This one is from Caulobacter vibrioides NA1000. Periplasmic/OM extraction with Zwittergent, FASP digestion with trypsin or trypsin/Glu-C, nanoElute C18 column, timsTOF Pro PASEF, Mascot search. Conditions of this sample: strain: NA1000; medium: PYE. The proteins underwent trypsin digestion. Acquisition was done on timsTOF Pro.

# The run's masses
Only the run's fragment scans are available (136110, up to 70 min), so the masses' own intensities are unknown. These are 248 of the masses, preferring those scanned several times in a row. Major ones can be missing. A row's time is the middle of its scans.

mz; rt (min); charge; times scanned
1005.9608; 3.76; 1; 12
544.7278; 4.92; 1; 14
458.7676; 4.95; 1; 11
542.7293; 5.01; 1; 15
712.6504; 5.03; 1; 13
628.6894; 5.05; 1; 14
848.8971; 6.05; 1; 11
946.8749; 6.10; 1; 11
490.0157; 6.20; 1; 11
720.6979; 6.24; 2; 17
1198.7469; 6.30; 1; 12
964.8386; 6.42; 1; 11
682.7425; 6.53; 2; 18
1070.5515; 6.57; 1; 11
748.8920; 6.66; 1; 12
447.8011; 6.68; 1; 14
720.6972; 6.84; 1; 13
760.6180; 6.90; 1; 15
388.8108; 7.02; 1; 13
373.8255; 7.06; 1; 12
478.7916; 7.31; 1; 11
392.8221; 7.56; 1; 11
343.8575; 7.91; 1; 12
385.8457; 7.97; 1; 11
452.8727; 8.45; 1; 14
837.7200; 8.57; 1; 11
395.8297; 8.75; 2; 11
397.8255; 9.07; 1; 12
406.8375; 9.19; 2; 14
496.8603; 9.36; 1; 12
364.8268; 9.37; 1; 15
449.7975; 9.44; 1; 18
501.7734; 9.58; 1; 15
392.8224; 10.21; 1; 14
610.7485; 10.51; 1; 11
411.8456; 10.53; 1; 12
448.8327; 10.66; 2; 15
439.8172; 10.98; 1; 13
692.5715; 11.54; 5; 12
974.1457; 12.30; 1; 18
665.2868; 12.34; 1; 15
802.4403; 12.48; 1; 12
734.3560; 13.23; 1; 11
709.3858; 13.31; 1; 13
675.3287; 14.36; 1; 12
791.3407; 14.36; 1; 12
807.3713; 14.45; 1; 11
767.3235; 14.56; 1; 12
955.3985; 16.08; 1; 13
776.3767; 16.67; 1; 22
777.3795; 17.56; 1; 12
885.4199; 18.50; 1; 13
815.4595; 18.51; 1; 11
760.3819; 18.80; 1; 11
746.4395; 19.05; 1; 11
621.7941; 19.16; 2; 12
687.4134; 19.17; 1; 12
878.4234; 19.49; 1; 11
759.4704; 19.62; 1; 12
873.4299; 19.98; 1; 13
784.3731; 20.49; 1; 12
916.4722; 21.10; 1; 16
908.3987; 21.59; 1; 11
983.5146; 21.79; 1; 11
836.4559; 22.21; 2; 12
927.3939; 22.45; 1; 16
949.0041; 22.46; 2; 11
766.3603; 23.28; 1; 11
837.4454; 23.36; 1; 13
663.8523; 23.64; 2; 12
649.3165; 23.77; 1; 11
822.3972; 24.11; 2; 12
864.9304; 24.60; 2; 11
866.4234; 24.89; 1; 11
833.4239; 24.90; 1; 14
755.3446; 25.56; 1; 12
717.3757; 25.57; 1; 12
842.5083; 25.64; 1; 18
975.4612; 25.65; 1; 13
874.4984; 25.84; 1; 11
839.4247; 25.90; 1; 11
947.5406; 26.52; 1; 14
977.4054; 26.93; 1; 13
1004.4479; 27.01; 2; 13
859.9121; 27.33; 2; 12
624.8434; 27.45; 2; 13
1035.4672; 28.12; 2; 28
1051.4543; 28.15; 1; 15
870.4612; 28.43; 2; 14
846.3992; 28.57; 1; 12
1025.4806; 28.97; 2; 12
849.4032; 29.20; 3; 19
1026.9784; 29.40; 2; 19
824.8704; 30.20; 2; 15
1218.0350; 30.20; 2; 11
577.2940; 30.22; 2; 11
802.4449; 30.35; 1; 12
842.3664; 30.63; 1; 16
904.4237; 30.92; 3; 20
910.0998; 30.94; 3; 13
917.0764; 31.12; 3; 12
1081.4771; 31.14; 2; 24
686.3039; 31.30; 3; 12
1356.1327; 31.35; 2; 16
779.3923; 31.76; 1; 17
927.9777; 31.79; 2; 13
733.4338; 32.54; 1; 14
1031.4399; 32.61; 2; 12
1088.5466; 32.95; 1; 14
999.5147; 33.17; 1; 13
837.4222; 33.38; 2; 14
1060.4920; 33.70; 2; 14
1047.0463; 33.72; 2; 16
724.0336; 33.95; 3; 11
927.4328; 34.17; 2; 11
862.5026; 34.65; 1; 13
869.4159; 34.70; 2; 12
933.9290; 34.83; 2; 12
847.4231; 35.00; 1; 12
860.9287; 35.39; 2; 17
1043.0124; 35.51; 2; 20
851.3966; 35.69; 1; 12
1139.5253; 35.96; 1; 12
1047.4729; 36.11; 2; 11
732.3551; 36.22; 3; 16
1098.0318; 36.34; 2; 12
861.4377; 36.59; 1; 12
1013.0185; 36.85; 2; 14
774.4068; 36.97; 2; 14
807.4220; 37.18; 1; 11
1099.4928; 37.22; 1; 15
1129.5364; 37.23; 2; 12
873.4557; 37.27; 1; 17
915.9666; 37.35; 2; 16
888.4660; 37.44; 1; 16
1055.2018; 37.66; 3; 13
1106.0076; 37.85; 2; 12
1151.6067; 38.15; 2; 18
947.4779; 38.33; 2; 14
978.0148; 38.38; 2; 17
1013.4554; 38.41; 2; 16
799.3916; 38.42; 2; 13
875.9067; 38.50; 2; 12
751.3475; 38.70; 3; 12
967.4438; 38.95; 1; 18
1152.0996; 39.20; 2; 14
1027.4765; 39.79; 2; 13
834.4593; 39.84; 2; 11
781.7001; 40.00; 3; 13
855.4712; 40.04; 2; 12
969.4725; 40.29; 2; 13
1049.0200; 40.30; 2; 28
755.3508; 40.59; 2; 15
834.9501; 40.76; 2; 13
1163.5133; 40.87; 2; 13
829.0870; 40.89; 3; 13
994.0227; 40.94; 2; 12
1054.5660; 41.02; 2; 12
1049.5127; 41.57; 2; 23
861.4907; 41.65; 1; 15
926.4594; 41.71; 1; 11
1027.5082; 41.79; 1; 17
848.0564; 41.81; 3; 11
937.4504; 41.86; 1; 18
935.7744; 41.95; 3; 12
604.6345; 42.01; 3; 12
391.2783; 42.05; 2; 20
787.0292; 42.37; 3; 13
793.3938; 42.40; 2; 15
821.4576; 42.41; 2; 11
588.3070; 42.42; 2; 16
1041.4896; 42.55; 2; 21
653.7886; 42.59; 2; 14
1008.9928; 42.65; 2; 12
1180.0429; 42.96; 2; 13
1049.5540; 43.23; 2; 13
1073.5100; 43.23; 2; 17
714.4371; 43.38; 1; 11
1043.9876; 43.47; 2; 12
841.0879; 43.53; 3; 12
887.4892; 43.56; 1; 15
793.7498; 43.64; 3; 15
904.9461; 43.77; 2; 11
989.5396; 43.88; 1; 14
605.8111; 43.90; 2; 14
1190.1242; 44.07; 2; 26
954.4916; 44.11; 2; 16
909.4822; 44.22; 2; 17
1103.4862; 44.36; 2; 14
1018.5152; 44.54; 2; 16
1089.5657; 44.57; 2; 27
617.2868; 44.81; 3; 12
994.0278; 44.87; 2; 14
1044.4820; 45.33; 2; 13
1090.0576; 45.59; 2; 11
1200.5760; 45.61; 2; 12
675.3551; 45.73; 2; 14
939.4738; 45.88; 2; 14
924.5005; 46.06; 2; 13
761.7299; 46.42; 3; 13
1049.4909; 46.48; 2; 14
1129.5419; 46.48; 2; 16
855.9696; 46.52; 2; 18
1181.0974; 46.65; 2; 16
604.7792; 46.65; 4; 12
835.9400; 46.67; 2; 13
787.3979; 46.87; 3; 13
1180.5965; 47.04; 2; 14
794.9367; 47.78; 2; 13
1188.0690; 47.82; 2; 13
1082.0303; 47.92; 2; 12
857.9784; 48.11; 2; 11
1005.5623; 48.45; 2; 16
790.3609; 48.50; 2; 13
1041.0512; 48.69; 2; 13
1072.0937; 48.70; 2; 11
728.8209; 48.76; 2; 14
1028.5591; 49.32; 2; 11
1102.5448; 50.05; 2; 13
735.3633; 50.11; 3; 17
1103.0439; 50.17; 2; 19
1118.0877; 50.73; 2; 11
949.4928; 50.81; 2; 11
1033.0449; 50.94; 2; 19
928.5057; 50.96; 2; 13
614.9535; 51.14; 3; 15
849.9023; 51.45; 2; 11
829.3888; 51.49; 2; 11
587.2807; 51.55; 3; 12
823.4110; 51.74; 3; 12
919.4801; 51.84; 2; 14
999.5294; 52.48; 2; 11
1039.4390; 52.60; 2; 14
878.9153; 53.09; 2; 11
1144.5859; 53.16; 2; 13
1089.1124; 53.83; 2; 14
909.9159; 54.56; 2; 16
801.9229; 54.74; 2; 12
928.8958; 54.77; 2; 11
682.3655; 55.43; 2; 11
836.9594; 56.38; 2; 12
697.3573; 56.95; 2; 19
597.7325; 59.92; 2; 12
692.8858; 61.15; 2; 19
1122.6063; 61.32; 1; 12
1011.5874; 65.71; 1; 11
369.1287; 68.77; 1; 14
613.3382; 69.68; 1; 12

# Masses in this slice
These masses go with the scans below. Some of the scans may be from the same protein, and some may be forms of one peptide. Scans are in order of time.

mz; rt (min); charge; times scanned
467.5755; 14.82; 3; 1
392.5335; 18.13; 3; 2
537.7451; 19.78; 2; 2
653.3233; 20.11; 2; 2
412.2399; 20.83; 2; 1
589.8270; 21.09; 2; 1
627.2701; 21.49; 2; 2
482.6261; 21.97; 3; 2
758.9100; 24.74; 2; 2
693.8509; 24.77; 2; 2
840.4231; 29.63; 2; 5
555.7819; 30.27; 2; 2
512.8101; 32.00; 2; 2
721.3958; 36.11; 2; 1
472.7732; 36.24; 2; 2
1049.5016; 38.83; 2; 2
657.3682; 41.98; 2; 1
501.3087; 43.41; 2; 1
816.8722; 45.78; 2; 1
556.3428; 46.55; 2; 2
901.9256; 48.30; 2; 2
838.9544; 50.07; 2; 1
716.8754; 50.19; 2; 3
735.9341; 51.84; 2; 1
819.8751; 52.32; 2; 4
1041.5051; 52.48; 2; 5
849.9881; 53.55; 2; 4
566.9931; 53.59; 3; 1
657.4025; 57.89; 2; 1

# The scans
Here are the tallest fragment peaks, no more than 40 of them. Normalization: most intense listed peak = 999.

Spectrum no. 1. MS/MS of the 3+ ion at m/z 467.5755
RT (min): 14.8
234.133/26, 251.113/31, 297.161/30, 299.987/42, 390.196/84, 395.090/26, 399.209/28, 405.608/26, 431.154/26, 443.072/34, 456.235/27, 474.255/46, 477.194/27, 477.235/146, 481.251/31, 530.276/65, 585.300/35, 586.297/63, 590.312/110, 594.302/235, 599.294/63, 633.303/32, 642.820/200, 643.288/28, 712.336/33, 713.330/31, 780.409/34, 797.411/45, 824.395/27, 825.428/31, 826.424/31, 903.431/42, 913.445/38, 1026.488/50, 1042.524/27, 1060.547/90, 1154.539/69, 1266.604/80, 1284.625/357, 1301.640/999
Best candidate: VNQRPSELSGGEK
Estimated confidence: very strong, 99%
Source protein: ABC transporter ATP-binding protein (CCNA_02173, A0A0H3C9Q6)
Fragment matches:
y12: 1301.640
y12-NH3: 1284.625
y11 2+: 594.302
y12-NH3 2+: 642.820
y5: 477.235
y6: 590.312
y4: 390.196
y10 2+: 530.276
y9: 903.431
y11-H2O 2+: 585.300
b4-NH3: 481.251
int(NQR): 399.209
y10-NH3: 1042.524

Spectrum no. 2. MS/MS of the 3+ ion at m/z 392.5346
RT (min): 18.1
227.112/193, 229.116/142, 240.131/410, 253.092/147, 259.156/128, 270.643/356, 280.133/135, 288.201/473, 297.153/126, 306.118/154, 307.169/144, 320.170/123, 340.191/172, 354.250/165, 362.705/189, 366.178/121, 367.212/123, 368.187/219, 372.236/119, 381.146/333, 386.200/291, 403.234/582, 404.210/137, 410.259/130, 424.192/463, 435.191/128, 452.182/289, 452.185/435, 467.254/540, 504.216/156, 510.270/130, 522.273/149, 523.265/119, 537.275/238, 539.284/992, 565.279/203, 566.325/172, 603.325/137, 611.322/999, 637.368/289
Best candidate: HAGDAIAHDLR
Estimated confidence: very strong, 99%
Source protein: histidine kinase (CCNA_02842, A0A0H3CAU7)
Fragment matches:
y5: 611.322
y3: 403.234
y2: 288.201
a5: 424.192
b5: 452.185
y4 2+: 270.643
b4: 381.146
y3-NH3: 386.200
a6: 537.275
b6: 565.279
y6 2+: 362.705
y4-H2O: 522.273
y4-NH3: 523.265

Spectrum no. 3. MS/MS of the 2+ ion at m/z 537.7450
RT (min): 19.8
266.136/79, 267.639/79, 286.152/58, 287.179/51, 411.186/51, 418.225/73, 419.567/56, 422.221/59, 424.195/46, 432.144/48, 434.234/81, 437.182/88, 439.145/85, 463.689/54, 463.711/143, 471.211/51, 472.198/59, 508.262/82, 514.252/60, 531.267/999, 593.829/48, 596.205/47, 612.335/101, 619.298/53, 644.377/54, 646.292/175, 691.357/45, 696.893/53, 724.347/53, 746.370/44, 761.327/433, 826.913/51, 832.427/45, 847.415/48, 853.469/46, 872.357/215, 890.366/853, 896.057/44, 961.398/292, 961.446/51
Best candidate: LAEDDPMQR
Estimated confidence: very strong, 99%
Source protein: Uncharacterized protein (CCNA_01801, A0A0H3CAC3)
Fragment matches:
y4: 531.267
y7: 890.366
y6: 761.327
y8: 961.398
y7-H2O: 872.357
y5: 646.292
y4 2+: 266.136
y8-H2O 2+: 472.198
y2-NH3: 286.152
b4-H2O: 411.186

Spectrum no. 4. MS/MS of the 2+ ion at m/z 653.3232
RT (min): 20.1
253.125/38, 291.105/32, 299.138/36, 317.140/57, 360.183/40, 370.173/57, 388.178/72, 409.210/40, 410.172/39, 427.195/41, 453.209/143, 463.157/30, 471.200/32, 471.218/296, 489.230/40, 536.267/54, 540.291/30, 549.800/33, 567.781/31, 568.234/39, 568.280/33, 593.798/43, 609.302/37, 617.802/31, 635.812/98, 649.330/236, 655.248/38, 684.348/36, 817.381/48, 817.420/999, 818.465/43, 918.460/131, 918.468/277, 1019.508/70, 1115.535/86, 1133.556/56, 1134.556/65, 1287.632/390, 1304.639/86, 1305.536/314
Best candidate: ATGGTTPAPVYDR
Estimated confidence: very strong, 99%
Source protein: 6-phosphogluconolactonase (pgl, Q9A6N1)
Fragment matches:
y7: 817.420
b6-H2O: 471.218
y8: 918.468
y5: 649.330
y3: 453.209
y11-H2O: 1115.535
b5: 388.178
y9: 1019.508
y11 13C: 1134.556
b5-H2O: 370.173
y11: 1133.556
y7 2+: 409.210
b6: 489.230
b7-H2O: 568.280
y12 2+: 617.802

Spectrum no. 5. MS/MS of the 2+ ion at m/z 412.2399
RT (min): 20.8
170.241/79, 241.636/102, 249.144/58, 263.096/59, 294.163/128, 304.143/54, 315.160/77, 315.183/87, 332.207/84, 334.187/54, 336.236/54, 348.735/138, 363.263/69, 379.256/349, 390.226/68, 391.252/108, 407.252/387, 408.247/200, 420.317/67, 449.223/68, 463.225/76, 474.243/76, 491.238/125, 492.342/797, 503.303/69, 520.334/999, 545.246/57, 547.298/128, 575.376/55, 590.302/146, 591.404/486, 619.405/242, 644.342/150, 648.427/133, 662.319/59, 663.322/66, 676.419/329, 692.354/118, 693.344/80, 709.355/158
Best candidate: RHLLVGE
Estimated confidence: very strong, 99%
Source protein: 6-phosphogluconolactonase (pgl, Q9A6N1)
Fragment matches:
b4: 520.334
a5: 591.404
b3: 407.252
a3: 379.256
b6: 676.419
b5: 619.405
a6: 648.427
b2: 294.163
b4-NH3: 503.303
b3-NH3: 390.226
y3: 304.143
y6 2+: 334.187

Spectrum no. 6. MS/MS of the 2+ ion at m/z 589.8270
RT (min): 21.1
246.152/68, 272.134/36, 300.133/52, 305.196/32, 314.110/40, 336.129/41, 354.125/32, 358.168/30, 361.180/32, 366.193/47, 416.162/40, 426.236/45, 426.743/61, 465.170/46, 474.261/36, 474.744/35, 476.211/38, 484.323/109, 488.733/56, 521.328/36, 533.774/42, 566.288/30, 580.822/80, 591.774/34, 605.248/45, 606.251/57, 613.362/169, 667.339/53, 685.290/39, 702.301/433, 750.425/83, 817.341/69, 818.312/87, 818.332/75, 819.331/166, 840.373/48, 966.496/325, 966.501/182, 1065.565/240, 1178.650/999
Best candidate: IVDTHEPIVR
Estimated confidence: very strong, 99%
Source protein: Uncharacterized protein (CCNA_01801, A0A0H3CAC3)
Fragment matches:
prec: 1178.650
y9: 1065.565
y8: 966.501
y5: 613.362
y4: 484.323
y6: 750.425
prec-H2O 2+: 580.822
y7 2+: 426.236
y8-H2O 2+: 474.744
b5: 566.288

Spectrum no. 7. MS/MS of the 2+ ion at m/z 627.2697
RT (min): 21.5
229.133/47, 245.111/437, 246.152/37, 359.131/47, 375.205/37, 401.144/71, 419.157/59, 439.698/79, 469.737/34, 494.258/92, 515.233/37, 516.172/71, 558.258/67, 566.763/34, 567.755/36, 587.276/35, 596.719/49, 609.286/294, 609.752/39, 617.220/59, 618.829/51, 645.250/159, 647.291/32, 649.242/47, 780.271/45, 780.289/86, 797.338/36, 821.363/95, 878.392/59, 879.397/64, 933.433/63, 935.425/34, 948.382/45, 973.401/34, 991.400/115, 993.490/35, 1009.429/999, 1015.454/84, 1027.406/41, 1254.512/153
Best candidate: TKYTDPDGMPE
Estimated confidence: very strong, 99%
Source protein: Aminotransferase (CCNA_01603, A0A0H3C8I0)
Fragment matches:
b9: 1009.429
y2: 245.111
b5: 609.286
y6: 645.250
b9-H2O: 991.400
b7: 821.363
b4: 494.258
b8 2+: 439.698
b8 13C: 879.397
b8: 878.392
b3-H2O: 375.205

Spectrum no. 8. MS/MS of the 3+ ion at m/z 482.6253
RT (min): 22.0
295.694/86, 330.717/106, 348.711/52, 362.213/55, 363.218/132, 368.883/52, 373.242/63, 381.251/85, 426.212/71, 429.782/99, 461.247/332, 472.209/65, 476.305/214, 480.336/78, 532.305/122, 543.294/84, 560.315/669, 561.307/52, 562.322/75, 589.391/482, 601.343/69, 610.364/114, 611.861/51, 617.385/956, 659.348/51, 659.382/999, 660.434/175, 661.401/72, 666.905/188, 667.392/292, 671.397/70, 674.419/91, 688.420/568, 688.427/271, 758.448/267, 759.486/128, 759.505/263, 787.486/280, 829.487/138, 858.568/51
Best candidate: LLRPHAVVVNTAR
Estimated confidence: very strong, 99%
Source protein: Gluconate 2-dehydrogenase/glyoxylate reductase/hydroxypyruvate reductase (CCNA_03838, A0A0H3CE75)
Fragment matches:
y6: 659.382
b5: 617.385
y5: 560.315
a5: 589.391
y4: 461.247
b7: 787.486
b6: 688.427
y7: 758.448
a7: 759.505
y12 2+: 666.905
a6: 660.434
y8: 829.487
y10 2+: 532.305
y11 2+: 610.364
y5-NH3: 543.294
b4: 480.336
b6-NH3: 671.397
y11-H2O 2+: 601.343

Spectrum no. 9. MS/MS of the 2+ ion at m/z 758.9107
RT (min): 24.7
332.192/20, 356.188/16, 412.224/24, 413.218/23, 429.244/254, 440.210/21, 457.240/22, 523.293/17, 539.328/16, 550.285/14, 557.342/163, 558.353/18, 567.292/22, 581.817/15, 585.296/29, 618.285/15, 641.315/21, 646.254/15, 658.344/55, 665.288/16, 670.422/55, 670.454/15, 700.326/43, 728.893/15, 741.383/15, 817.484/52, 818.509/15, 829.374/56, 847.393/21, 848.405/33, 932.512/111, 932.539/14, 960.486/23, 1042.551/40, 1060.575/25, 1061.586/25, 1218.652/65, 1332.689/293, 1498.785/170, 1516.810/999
Best candidate: ALNGTQDFIKPNAK
Estimated confidence: very strong, 99%
Source protein: Aminotransferase (CCNA_01603, A0A0H3C8I0)
Fragment matches:
prec: 1516.810
y12: 1332.689
y4: 429.244
y5: 557.342
y8: 932.512
y11: 1218.652
b8-H2O: 829.374
y12-NH3 2+: 658.344
y6: 670.422
y7: 817.484
b7: 700.326
y9-H2O: 1042.551
b6: 585.296
y9 13C: 1061.586
y9: 1060.575
y4-NH3: 412.224
b9: 960.486
b5: 457.240
b6-H2O: 567.292
b5-NH3: 440.210
b8: 847.393
y3: 332.192
b4: 356.188

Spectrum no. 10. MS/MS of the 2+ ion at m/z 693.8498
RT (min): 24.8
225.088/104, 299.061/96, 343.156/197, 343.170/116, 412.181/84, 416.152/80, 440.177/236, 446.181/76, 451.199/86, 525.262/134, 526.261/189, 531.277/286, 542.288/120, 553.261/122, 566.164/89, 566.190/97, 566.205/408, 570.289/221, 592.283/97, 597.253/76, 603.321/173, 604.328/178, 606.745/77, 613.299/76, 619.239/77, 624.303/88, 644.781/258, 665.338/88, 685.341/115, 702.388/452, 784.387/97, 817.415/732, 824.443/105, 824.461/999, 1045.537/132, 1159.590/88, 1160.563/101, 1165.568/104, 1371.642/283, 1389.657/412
Best candidate: AGVDNIDVATANAR
Estimated confidence: strong, 90%
Source protein: Gluconate 2-dehydrogenase/glyoxylate reductase/hydroxypyruvate reductase (CCNA_03838, A0A0H3CE75)
Fragment matches:
y8: 817.415
y7: 702.388
b5-NH3: 440.177
b6: 570.289
y6: 603.321
b6-NH3: 553.261
y3-NH3: 343.170
prec-NH3 2+: 685.341
b8: 784.387

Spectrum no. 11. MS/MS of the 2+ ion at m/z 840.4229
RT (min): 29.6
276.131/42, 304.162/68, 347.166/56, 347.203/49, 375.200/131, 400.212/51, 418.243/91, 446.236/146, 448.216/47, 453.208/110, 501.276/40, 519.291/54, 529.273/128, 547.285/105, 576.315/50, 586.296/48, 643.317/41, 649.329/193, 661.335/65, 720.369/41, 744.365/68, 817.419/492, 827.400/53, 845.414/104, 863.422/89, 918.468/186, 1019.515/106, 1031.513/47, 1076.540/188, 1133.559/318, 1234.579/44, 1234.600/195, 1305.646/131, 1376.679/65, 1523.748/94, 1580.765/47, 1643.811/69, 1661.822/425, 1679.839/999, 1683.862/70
Against scan 4, the neutral mass is about 374.20 Da heavier. The peaks in common include that scan's y3, y5, y7, y8, y9 and y11. Moved by the same mass: scan 4's b6 to 863.422 (b10 here).
Best candidate: VGFAATGGTTPAPVYDR
Estimated confidence: very strong, 99%
Source protein: 6-phosphogluconolactonase (pgl, Q9A6N1)
Fragment matches:
prec: 1679.839
y7: 817.419
y11: 1133.559
y12: 1234.600
y5: 649.329
y10: 1076.540
y8: 918.468
b5: 446.236
y13: 1305.646
b4: 375.200
b6-H2O: 529.273
y3: 453.208
y9: 1019.515
b6: 547.285
b10-H2O: 845.414
y15: 1523.748
a5: 418.243
b10: 863.422
b9-H2O: 744.365
b3: 304.162
b8: 661.335
y14: 1376.679
a6: 519.291
b7-H2O: 586.296
y16: 1580.765
b12: 1031.513
int(GFA): 276.131
y6: 720.369
b8-H2O: 643.317

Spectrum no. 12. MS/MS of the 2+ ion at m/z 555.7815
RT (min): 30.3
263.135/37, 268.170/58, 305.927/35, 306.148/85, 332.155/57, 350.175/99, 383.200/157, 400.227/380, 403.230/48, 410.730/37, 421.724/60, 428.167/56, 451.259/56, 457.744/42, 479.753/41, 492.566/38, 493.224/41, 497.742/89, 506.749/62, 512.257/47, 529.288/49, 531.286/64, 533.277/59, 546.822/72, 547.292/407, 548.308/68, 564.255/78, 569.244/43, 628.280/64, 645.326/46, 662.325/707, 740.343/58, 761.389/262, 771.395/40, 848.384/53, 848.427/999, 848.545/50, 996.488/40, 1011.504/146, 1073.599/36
Best candidate: VYSVDFPGAR
Estimated confidence: very strong, 99%
Source protein: Uncharacterized protein (CCNA_01801, A0A0H3CAC3)
Fragment matches:
y8: 848.427
y6: 662.325
y5: 547.292
y4: 400.227
y7: 761.389
y4-NH3: 383.200
y9: 1011.504
b3: 350.175
y9-NH3 2+: 497.742
b5: 564.255
b3-H2O: 332.155
b2: 263.135

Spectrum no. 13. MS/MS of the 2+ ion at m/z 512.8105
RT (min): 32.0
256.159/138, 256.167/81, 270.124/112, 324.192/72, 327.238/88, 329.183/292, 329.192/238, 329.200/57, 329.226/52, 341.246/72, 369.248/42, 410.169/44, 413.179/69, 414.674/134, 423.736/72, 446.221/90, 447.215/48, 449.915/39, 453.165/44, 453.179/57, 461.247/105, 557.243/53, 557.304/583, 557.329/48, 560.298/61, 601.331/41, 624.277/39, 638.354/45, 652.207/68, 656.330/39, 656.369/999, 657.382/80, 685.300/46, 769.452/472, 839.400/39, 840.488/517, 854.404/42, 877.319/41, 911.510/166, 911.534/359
Best candidate: IAAIVIDGPR
Estimated confidence: very strong, 99%
Source protein: TetR-family transcriptional regulator (CCNA_00959, A0A0H3C519)
Fragment matches:
y6: 656.369
y5: 557.304
y8: 840.488
y7: 769.452
y9: 911.534
y3: 329.192
b3: 256.167
y6-H2O: 638.354
b4: 369.248

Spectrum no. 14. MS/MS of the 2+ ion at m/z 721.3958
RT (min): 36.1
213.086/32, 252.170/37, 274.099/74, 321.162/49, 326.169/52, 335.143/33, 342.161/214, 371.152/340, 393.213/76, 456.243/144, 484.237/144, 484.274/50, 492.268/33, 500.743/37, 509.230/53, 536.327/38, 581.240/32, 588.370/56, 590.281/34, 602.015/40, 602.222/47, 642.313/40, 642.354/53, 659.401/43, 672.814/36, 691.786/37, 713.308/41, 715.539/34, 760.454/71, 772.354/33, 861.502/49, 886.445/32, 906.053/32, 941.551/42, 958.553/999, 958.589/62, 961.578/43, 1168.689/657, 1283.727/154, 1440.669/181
Best candidate: SADPLPTTAGSLALK
Estimated confidence: very strong, 99%
Source protein: Enantioselective peptide amidase (CCNA_02558, A0A0H3C9E2)
Fragment matches:
y10: 958.553
y12: 1168.689
b4: 371.152
y13: 1283.727
a5: 456.243
b5: 484.237
b3: 274.099
y8: 760.454
y6: 588.370
y13 2+: 642.354
int(DPL): 326.169
y9: 861.502
y7: 659.401
y11 2+: 536.327
int(DP): 213.086

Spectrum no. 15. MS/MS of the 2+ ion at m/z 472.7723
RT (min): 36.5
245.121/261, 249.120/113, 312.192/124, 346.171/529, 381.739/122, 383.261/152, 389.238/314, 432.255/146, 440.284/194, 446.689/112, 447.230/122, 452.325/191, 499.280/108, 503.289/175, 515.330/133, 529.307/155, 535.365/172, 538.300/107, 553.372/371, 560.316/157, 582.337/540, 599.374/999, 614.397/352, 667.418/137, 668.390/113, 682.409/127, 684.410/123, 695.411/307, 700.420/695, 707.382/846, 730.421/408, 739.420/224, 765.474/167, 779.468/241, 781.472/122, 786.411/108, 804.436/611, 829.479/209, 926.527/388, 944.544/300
Best candidate: PFTPIKLE
Estimated confidence: very strong, 98%
Source protein: 6-phosphogluconolactonase (pgl, Q9A6N1)
Fragment matches:
y5: 599.374
y6: 700.420
b3: 346.171
y3: 389.238
prec: 944.544
y7-H2O: 829.479
int(TPIK): 440.284
int(PIKL): 452.325
y6-H2O: 682.409
int(TPI): 312.192
b6: 684.410
b5-H2O: 538.300

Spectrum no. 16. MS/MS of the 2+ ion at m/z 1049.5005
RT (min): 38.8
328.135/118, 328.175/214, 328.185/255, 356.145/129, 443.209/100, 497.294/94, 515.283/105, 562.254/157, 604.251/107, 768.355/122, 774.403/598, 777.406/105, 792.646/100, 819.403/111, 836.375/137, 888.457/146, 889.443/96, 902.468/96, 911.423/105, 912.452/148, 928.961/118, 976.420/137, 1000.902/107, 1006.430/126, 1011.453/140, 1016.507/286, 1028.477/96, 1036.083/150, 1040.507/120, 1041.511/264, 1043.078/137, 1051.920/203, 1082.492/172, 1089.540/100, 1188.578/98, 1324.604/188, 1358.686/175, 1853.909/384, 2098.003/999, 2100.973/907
Best candidate: DLVVSM[Oxidation]LNQATGLHC[Carbamidomethyl]PTPE
Estimated confidence: very strong, 99%
Source protein: Aminotransferase (CCNA_01603, A0A0H3C8I0)
Fragment matches:
b7: 774.403
b17: 1853.909
b9: 1016.507
b3: 328.185
y12: 1324.604
b13: 1358.686
y10: 1082.492
b8: 888.457
y9: 1011.453
y15 2+: 836.375
prec-H2O 2+: 1040.507
b15-H2O 2+: 819.403
y4: 443.209
b11: 1188.578

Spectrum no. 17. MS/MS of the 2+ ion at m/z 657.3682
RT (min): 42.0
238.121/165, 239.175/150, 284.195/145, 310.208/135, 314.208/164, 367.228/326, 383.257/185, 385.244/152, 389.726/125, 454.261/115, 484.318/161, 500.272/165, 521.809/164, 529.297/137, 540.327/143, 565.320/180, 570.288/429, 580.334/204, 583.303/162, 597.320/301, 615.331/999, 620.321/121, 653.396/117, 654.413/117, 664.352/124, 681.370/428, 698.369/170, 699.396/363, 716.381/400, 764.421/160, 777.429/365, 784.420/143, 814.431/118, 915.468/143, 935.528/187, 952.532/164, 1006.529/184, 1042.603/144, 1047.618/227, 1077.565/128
Best candidate: GIIVTNTPGVLTE
Estimated confidence: strong, 85%
Source protein: Gluconate 2-dehydrogenase/glyoxylate reductase/hydroxypyruvate reductase (CCNA_03838, A0A0H3CE75)
Fragment matches:
y6: 615.331
y7: 716.381
b7: 699.396
int(PGVL): 367.228
y6-H2O: 597.320
b11-H2O: 1047.618
b6-H2O: 580.334
b10-NH3: 935.528
b4: 383.257
y7-H2O: 698.369
y5-H2O: 500.272
int(IVT): 314.208
b10: 952.532
b5: 484.318
b3: 284.195

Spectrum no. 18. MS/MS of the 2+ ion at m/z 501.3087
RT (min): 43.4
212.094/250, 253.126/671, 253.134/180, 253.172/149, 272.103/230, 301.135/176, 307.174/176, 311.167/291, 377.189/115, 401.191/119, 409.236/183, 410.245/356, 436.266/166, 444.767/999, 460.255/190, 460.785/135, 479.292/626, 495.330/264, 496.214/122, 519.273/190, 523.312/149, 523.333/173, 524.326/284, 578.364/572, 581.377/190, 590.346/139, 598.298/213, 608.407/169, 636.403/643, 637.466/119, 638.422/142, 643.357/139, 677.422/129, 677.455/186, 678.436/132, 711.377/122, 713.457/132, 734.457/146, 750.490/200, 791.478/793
Best candidate: LPNVVLLPH
Estimated confidence: very strong, 99%
Source protein: Gluconate 2-dehydrogenase/glyoxylate reductase/hydroxypyruvate reductase (CCNA_03838, A0A0H3CE75)
Fragment matches:
y8 2+: 444.767
y7: 791.478
y2: 253.126
b6: 636.403
y4: 479.292
y5: 578.364
int(PNV): 311.167
a5: 495.330
b3-H2O: 307.174
b5: 523.333
a6: 608.407
y6: 677.422

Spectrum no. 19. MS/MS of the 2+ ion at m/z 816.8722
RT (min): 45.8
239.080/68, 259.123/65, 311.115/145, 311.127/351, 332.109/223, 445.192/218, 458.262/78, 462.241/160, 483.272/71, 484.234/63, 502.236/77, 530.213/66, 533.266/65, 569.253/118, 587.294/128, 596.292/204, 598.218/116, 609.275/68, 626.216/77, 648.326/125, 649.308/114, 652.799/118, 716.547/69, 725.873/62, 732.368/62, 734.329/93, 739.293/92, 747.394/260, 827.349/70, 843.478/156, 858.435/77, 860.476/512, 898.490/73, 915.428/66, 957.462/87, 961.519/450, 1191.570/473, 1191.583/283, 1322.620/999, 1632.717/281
Best candidate: HPQVWVLTDDMYE
Estimated confidence: very strong, 99%
Source protein: Aminotransferase (CCNA_01603, A0A0H3C8I0)
Fragment matches:
b11: 1322.620
b7: 860.476
b8: 961.519
y2: 311.127
b10: 1191.583
b6: 747.394
int(TDD): 332.109
int(LTDD): 445.192
b10 2+: 596.292
b4: 462.241
b10-H2O 2+: 587.294
b5: 648.326

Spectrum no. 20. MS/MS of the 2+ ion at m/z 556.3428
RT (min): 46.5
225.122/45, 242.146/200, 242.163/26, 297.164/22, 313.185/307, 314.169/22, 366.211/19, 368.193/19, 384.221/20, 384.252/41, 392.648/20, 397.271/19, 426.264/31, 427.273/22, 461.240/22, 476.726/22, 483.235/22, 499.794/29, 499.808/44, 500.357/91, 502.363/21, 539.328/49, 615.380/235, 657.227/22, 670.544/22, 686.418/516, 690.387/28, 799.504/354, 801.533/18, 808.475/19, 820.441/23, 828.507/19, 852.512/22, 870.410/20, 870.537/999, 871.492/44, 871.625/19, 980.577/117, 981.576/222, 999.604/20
Best candidate: LQAIADVLLR
Estimated confidence: very strong, 99%
Source protein: Aminotransferase (CCNA_01603, A0A0H3C8I0)
Fragment matches:
y8: 870.537
y6: 686.418
y7: 799.504
b3: 313.185
y5: 615.380
y9-NH3: 981.576
b2: 242.146
y9-H2O: 980.577
y4: 500.357
b2-NH3: 225.122
y9 2+: 499.808
b4: 426.264
int(QAIA): 384.221

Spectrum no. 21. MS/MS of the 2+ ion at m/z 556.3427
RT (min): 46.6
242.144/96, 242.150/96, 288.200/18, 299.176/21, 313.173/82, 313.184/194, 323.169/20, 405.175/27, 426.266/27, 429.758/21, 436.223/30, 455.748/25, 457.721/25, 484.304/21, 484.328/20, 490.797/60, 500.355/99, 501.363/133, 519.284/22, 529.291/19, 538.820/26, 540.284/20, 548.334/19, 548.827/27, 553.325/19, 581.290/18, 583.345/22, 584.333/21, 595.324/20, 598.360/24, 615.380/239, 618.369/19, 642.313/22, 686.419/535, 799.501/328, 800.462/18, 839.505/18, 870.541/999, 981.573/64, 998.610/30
Same precursor as scan 20 and at about the same time. The peaks in common include that scan's b2, b3, b4, y4, y5, y6, y7 and y8.
Best candidate: LQAIADVLLR
Estimated confidence: very strong, 99%
Source protein: Aminotransferase (CCNA_01603, A0A0H3C8I0)
Fragment matches:
y8: 870.541
y6: 686.419
y7: 799.501
y5: 615.380
b3: 313.184
y4: 500.355
b2: 242.150
y9-NH3: 981.573
y9-H2O 2+: 490.797
y9: 998.610
b4: 426.266
y5-NH3: 598.360
y2: 288.200

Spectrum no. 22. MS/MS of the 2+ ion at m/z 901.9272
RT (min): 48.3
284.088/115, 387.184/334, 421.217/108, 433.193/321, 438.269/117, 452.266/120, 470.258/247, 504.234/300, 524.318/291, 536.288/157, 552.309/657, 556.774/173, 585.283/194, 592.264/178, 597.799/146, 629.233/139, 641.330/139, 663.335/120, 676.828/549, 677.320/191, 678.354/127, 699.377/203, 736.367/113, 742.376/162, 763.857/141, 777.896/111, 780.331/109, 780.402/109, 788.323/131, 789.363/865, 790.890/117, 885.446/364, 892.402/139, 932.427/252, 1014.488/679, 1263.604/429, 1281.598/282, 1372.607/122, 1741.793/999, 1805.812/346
Best candidate: NPNLIFADEPTSALDGE
Estimated confidence: strong, 90%
Source protein: ABC transporter ATP-binding protein (CCNA_02173, A0A0H3C9Q6)
Fragment matches:
y8: 789.363
b9: 1014.488
b5: 552.309
b8: 885.446
y4: 433.193
y5: 504.234
a5: 524.318
b12-H2O: 1281.598
int(PTSAL): 470.258
b6: 699.377
int(PTSALD): 585.283
int(PNLI): 438.269
b4-H2O: 421.217

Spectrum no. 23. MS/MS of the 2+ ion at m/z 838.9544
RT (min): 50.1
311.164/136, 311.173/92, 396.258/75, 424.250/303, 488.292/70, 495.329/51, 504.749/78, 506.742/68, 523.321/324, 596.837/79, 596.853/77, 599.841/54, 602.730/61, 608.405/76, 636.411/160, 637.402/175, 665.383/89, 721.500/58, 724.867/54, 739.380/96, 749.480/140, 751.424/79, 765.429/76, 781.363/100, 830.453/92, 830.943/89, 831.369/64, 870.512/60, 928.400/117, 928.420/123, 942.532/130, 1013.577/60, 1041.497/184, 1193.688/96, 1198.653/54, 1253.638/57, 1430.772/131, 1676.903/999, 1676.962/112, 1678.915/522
Compared with scan 18, this peptide measures about 675.29 Da heavier. Recurring here: scan 18's b5 and b6. Shifted by that mass: that scan's y2 to 928.420 (y9 here), y5 to 1253.638 (y12 here).
Best candidate: LPNVVLLPHMGSATVE
Estimated confidence: very strong, 99%
Source protein: Gluconate 2-dehydrogenase/glyoxylate reductase/hydroxypyruvate reductase (CCNA_03838, A0A0H3CE75)
Fragment matches:
prec: 1676.903
b5: 523.321
b4: 424.250
y10: 1041.497
b6: 636.411
b7: 749.480
b14: 1430.772
y9: 928.420
prec-NH3 2+: 830.453
b13 2+: 665.383
a6: 608.405
b15 2+: 765.429
a4: 396.258
y8: 831.369
y12: 1253.638
y14-H2O 2+: 724.867
a5: 495.329

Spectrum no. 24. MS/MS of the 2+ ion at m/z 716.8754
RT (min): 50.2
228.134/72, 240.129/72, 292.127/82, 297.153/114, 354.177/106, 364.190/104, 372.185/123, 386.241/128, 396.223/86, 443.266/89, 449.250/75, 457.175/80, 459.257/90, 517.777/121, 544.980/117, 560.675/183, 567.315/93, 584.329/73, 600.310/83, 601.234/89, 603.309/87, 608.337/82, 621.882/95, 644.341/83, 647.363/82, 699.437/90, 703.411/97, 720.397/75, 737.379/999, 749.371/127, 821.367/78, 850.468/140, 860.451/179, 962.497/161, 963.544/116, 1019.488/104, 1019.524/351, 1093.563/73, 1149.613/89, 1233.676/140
Best candidate: AGVSVGTLYQYFK
Estimated confidence: strong, 90%
Source protein: TetR-family transcriptional regulator (CCNA_00959, A0A0H3C519)
Fragment matches:
y8: 1019.524
y7: 962.497
b4-H2O: 297.153
y10 2+: 603.309
b5-H2O: 396.223
y11-NH3 2+: 644.341
b3: 228.134

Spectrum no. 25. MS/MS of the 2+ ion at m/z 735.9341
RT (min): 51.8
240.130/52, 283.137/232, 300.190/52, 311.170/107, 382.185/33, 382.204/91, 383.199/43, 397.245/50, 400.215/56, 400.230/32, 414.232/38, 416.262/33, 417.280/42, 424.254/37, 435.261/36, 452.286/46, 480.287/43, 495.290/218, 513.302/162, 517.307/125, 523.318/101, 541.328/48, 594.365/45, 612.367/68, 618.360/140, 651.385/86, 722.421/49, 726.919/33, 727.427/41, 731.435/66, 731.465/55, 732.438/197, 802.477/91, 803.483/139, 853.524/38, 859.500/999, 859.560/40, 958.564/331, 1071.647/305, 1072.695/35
Best candidate: AAASVLVGALTTAVAR
Estimated confidence: very strong, 99%
Source protein: 6-phosphogluconolactonase (pgl, Q9A6N1)
Fragment matches:
y9: 859.500
y10: 958.564
y11: 1071.647
b4-H2O: 283.137
b6-H2O: 495.290
b6: 513.302
y6: 618.360
y5: 517.307
b5-H2O: 382.204
y8: 802.477
b8-H2O: 651.385
b7: 612.367
y7: 731.435
b5: 400.215
int(SVL): 300.190
b9-H2O: 722.421
b7-H2O: 594.365
prec-NH3 2+: 727.427
b10: 853.524
y4: 416.262
prec-H2O 2+: 726.919

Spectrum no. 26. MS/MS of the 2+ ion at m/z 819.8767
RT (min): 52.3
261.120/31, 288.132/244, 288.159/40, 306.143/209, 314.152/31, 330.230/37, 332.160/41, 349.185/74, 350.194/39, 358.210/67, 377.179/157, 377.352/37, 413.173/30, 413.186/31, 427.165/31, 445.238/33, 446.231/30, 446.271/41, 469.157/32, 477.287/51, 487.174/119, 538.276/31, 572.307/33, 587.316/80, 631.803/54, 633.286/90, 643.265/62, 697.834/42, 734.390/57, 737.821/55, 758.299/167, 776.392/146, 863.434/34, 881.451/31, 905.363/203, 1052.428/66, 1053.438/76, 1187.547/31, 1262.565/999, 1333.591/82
Best candidate: ASFAPLFFDGVSHDE
Estimated confidence: very strong, 99%
Source protein: 6-phosphogluconolactonase (pgl, Q9A6N1)
Fragment matches:
y11: 1262.565
b3-H2O: 288.132
b3: 306.143
y8: 905.363
y7: 758.299
b4: 377.179
y4: 487.174
y12: 1333.591
b6: 587.316
y9 13C: 1053.438
a4: 349.185
int(PLF): 358.210
y9: 1052.428
y6: 643.265
b7: 734.390
b8-H2O: 863.434
b8: 881.451

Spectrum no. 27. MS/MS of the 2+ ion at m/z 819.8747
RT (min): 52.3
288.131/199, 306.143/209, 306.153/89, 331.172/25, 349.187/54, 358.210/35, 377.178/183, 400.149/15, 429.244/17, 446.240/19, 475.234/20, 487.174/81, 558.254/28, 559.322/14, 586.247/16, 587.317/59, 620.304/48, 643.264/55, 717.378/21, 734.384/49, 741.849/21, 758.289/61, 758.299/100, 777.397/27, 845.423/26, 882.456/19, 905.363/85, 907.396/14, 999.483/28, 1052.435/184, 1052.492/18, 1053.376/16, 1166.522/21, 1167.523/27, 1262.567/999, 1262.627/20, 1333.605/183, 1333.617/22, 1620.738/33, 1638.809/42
The same precursor as scan 26 and at about the same time. The peaks in common include scan 26's b7, y4, y6, y7, y8, y9, y11 and y12.
Best candidate: ASFAPLFFDGVSHDE
Estimated confidence: very strong, 99%
Source protein: 6-phosphogluconolactonase (pgl, Q9A6N1)
Fragment matches:
y11: 1262.567
b3: 306.143
b3-H2O: 288.131
y9: 1052.435
y12: 1333.605
b4: 377.178
y7: 758.299
y8: 905.363
y4: 487.174
b6: 587.317
y6: 643.264
a4: 349.187
b7: 734.384
int(PLFFD): 620.304
int(PLF): 358.210
y5: 586.247
y3: 400.149
a6: 559.322

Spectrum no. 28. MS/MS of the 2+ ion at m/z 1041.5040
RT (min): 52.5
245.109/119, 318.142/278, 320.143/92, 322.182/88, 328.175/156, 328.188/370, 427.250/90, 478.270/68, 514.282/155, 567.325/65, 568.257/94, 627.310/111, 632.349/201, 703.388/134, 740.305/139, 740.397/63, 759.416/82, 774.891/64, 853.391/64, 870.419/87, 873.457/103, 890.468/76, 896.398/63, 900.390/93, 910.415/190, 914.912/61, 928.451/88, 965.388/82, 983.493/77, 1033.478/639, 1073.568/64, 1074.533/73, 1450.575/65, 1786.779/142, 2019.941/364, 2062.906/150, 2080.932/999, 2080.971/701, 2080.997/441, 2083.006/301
Best candidate: DLVVSMLNQATGLHC[Carbamidomethyl]PTPE
Estimated confidence: strong, 90%
Source protein: Aminotransferase (CCNA_01603, A0A0H3C8I0)
Fragment matches:
b3: 328.188
y8: 910.415
b5: 514.282
y6: 740.305
y2: 245.109
b6-H2O: 627.310
b4: 427.250
b9-NH3: 983.493
y7: 853.391
b14 2+: 740.397

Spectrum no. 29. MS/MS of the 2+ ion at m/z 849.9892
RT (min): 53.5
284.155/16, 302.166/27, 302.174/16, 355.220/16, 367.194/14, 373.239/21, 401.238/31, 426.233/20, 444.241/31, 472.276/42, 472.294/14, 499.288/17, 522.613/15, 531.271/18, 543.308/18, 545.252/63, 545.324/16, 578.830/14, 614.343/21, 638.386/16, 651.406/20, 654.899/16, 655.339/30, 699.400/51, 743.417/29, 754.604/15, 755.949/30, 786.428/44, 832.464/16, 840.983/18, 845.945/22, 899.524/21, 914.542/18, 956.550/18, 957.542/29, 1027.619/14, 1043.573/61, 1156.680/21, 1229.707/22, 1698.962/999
Best candidate: STLVAALSGLLKPDEGK
Estimated confidence: very strong, 99%
Source protein: ABC transporter ATP-binding protein (CCNA_02173, A0A0H3C9Q6)
Fragment matches:
prec: 1698.962
y5: 545.252
y10: 1043.573
y14 2+: 699.400
y7: 786.428
b5: 472.276
b4: 401.238
y6-H2O: 655.339
y15 2+: 755.949
b8: 743.417
y11: 1156.680
y12 2+: 614.343
y8: 899.524
b6: 543.308
prec-H2O 2+: 840.983
y9: 956.550
b3: 302.174
b7-H2O: 638.386
y11 2+: 578.830

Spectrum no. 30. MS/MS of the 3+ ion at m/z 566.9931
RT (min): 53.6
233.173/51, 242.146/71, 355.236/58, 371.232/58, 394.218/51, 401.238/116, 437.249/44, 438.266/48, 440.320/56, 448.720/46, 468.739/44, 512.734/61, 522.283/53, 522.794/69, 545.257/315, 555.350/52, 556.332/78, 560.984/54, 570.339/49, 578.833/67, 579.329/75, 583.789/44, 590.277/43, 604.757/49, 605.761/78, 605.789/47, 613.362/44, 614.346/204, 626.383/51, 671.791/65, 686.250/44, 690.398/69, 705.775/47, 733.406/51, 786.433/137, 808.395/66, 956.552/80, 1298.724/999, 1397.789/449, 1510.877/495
Same neutral mass as scan 29, in a different charge state and at about the same time. Recurring here: scan 29's b4, y5, y7, y9, y11 2+ and y12 2+.
Best candidate: STLVAALSGLLKPDEGK
Estimated confidence: very strong, 99%
Source protein: ABC transporter ATP-binding protein (CCNA_02173, A0A0H3C9Q6)
Fragment matches:
y13: 1298.724
y15: 1510.877
y14: 1397.789
y5: 545.257
y12 2+: 614.346
y7: 786.433
b4: 401.238
y9: 956.552
y14-H2O 2+: 690.398
y11 2+: 578.833
prec-H2O 3+: 560.984
y10 2+: 522.283
b13 2+: 626.383

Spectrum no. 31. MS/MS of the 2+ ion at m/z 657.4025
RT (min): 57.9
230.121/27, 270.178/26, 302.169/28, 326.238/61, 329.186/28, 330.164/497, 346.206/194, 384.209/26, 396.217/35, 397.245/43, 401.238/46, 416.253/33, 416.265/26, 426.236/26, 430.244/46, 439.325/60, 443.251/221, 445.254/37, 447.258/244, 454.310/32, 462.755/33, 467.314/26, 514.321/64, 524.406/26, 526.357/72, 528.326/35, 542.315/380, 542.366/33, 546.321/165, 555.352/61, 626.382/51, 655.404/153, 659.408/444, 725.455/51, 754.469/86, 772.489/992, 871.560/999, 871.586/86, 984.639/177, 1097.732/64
Best candidate: TDLIVLLVTGAAK
Estimated confidence: very strong, 99%
Source protein: 6-phosphogluconolactonase (pgl, Q9A6N1)
Fragment matches:
y9: 871.560
y8: 772.489
b3: 330.164
y7: 659.408
b5: 542.315
y5: 447.258
b4: 443.251
y4: 346.206
y10: 984.639
y6: 546.321
b6: 655.404
y8-H2O: 754.469
a5: 514.321
y11: 1097.732
int(LIVL): 439.325
a3: 302.169
y4-NH3: 329.186

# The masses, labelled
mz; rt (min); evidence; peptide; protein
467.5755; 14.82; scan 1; VNQRPSELSGGEK; ABC transporter ATP-binding protein (A0A0H3C9Q6)
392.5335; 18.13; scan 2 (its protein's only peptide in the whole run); HAGDAIAHDLR; histidine kinase (A0A0H3CAU7) (rests on one peptide)
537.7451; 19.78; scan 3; LAEDDPMQR; Uncharacterized protein (A0A0H3CAC3)
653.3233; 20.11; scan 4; ATGGTTPAPVYDR; pgl
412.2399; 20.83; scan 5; RHLLVGE; pgl
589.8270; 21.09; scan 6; IVDTHEPIVR; Uncharacterized protein (A0A0H3CAC3)
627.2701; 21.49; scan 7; TKYTDPDGMPE; Aminotransferase (A0A0H3C8I0)
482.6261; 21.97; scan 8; LLRPHAVVVNTAR; Gluconate 2-dehydrogenase/glyoxylate reductase/hydroxypyruvate reductase (A0A0H3CE75)
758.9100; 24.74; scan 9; ALNGTQDFIKPNAK; Aminotransferase (A0A0H3C8I0)
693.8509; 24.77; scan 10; AGVDNIDVATANAR; Gluconate 2-dehydrogenase/glyoxylate reductase/hydroxypyruvate reductase (A0A0H3CE75)
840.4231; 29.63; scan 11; VGFAATGGTTPAPVYDR; pgl
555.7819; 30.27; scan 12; VYSVDFPGAR; Uncharacterized protein (A0A0H3CAC3)
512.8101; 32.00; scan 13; IAAIVIDGPR; TetR-family transcriptional regulator (A0A0H3C519)
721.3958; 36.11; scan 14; SADPLPTTAGSLALK; Enantioselective peptide amidase (A0A0H3C9E2)
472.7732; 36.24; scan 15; PFTPIKLE; pgl
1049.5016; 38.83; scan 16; DLVVSM[Oxidation]LNQATGLHC[Carbamidomethyl]PTPE; Aminotransferase (A0A0H3C8I0)
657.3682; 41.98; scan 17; GIIVTNTPGVLTE; Gluconate 2-dehydrogenase/glyoxylate reductase/hydroxypyruvate reductase (A0A0H3CE75)
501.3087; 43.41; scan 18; LPNVVLLPH; Gluconate 2-dehydrogenase/glyoxylate reductase/hydroxypyruvate reductase (A0A0H3CE75)
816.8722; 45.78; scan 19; HPQVWVLTDDMYE; Aminotransferase (A0A0H3C8I0)
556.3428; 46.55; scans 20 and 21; LQAIADVLLR; Aminotransferase (A0A0H3C8I0)
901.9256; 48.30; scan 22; NPNLIFADEPTSALDGE; ABC transporter ATP-binding protein (A0A0H3C9Q6)
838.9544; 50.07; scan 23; LPNVVLLPHMGSATVE; Gluconate 2-dehydrogenase/glyoxylate reductase/hydroxypyruvate reductase (A0A0H3CE75)
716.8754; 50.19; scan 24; AGVSVGTLYQYFK; TetR-family transcriptional regulator (A0A0H3C519)
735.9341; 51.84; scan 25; AAASVLVGALTTAVAR; pgl
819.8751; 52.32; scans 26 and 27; ASFAPLFFDGVSHDE; pgl
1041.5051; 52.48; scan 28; DLVVSMLNQATGLHC[Carbamidomethyl]PTPE; Aminotransferase (A0A0H3C8I0)
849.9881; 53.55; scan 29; STLVAALSGLLKPDEGK; ABC transporter ATP-binding protein (A0A0H3C9Q6)
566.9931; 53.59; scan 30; STLVAALSGLLKPDEGK; ABC transporter ATP-binding protein (A0A0H3C9Q6)
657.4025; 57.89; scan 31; TDLIVLLVTGAAK; pgl

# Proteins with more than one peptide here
- Scans 1, 22, 29 and 30: 3 peptides of ABC transporter ATP-binding protein (CCNA_02173, A0A0H3C9Q6). These scans cover residues 57-73, 148-160 and 172-188 of its 249 residues.
- Scans 3, 6 and 12: 3 peptides of Uncharacterized protein (CCNA_01801, A0A0H3CAC3). These scans cover residues 52-61, 101-109 and 125-134 of its 150 residues.
- Scans 4, 5, 11, 15, 25, 26, 27 and 31: 7 peptides of 6-phosphogluconolactonase (pgl, Q9A6N1). These scans cover residues 2-9, 20-35, 39-55, 90-96, 100-114 and 189-201 of its 232 residues.
- Scans 7, 9, 16, 19, 20, 21 and 28: 5 peptides of Aminotransferase (CCNA_01603, A0A0H3C8I0). These scans cover residues 62-72, 186-208, 283-296 and 303-321 of its 400 residues.
- Scans 8, 10, 17, 18 and 23: 5 peptides of Gluconate 2-dehydrogenase/glyoxylate reductase/hydroxypyruvate reductase (CCNA_03838, A0A0H3CE75). These scans cover residues 80-106, 231-243 and 282-297 of its 328 residues.
- Scans 13 and 24: 2 peptides of TetR-family transcriptional regulator (CCNA_00959, A0A0H3C519). These scans cover residues 46-58 and 79-88 of its 212 residues.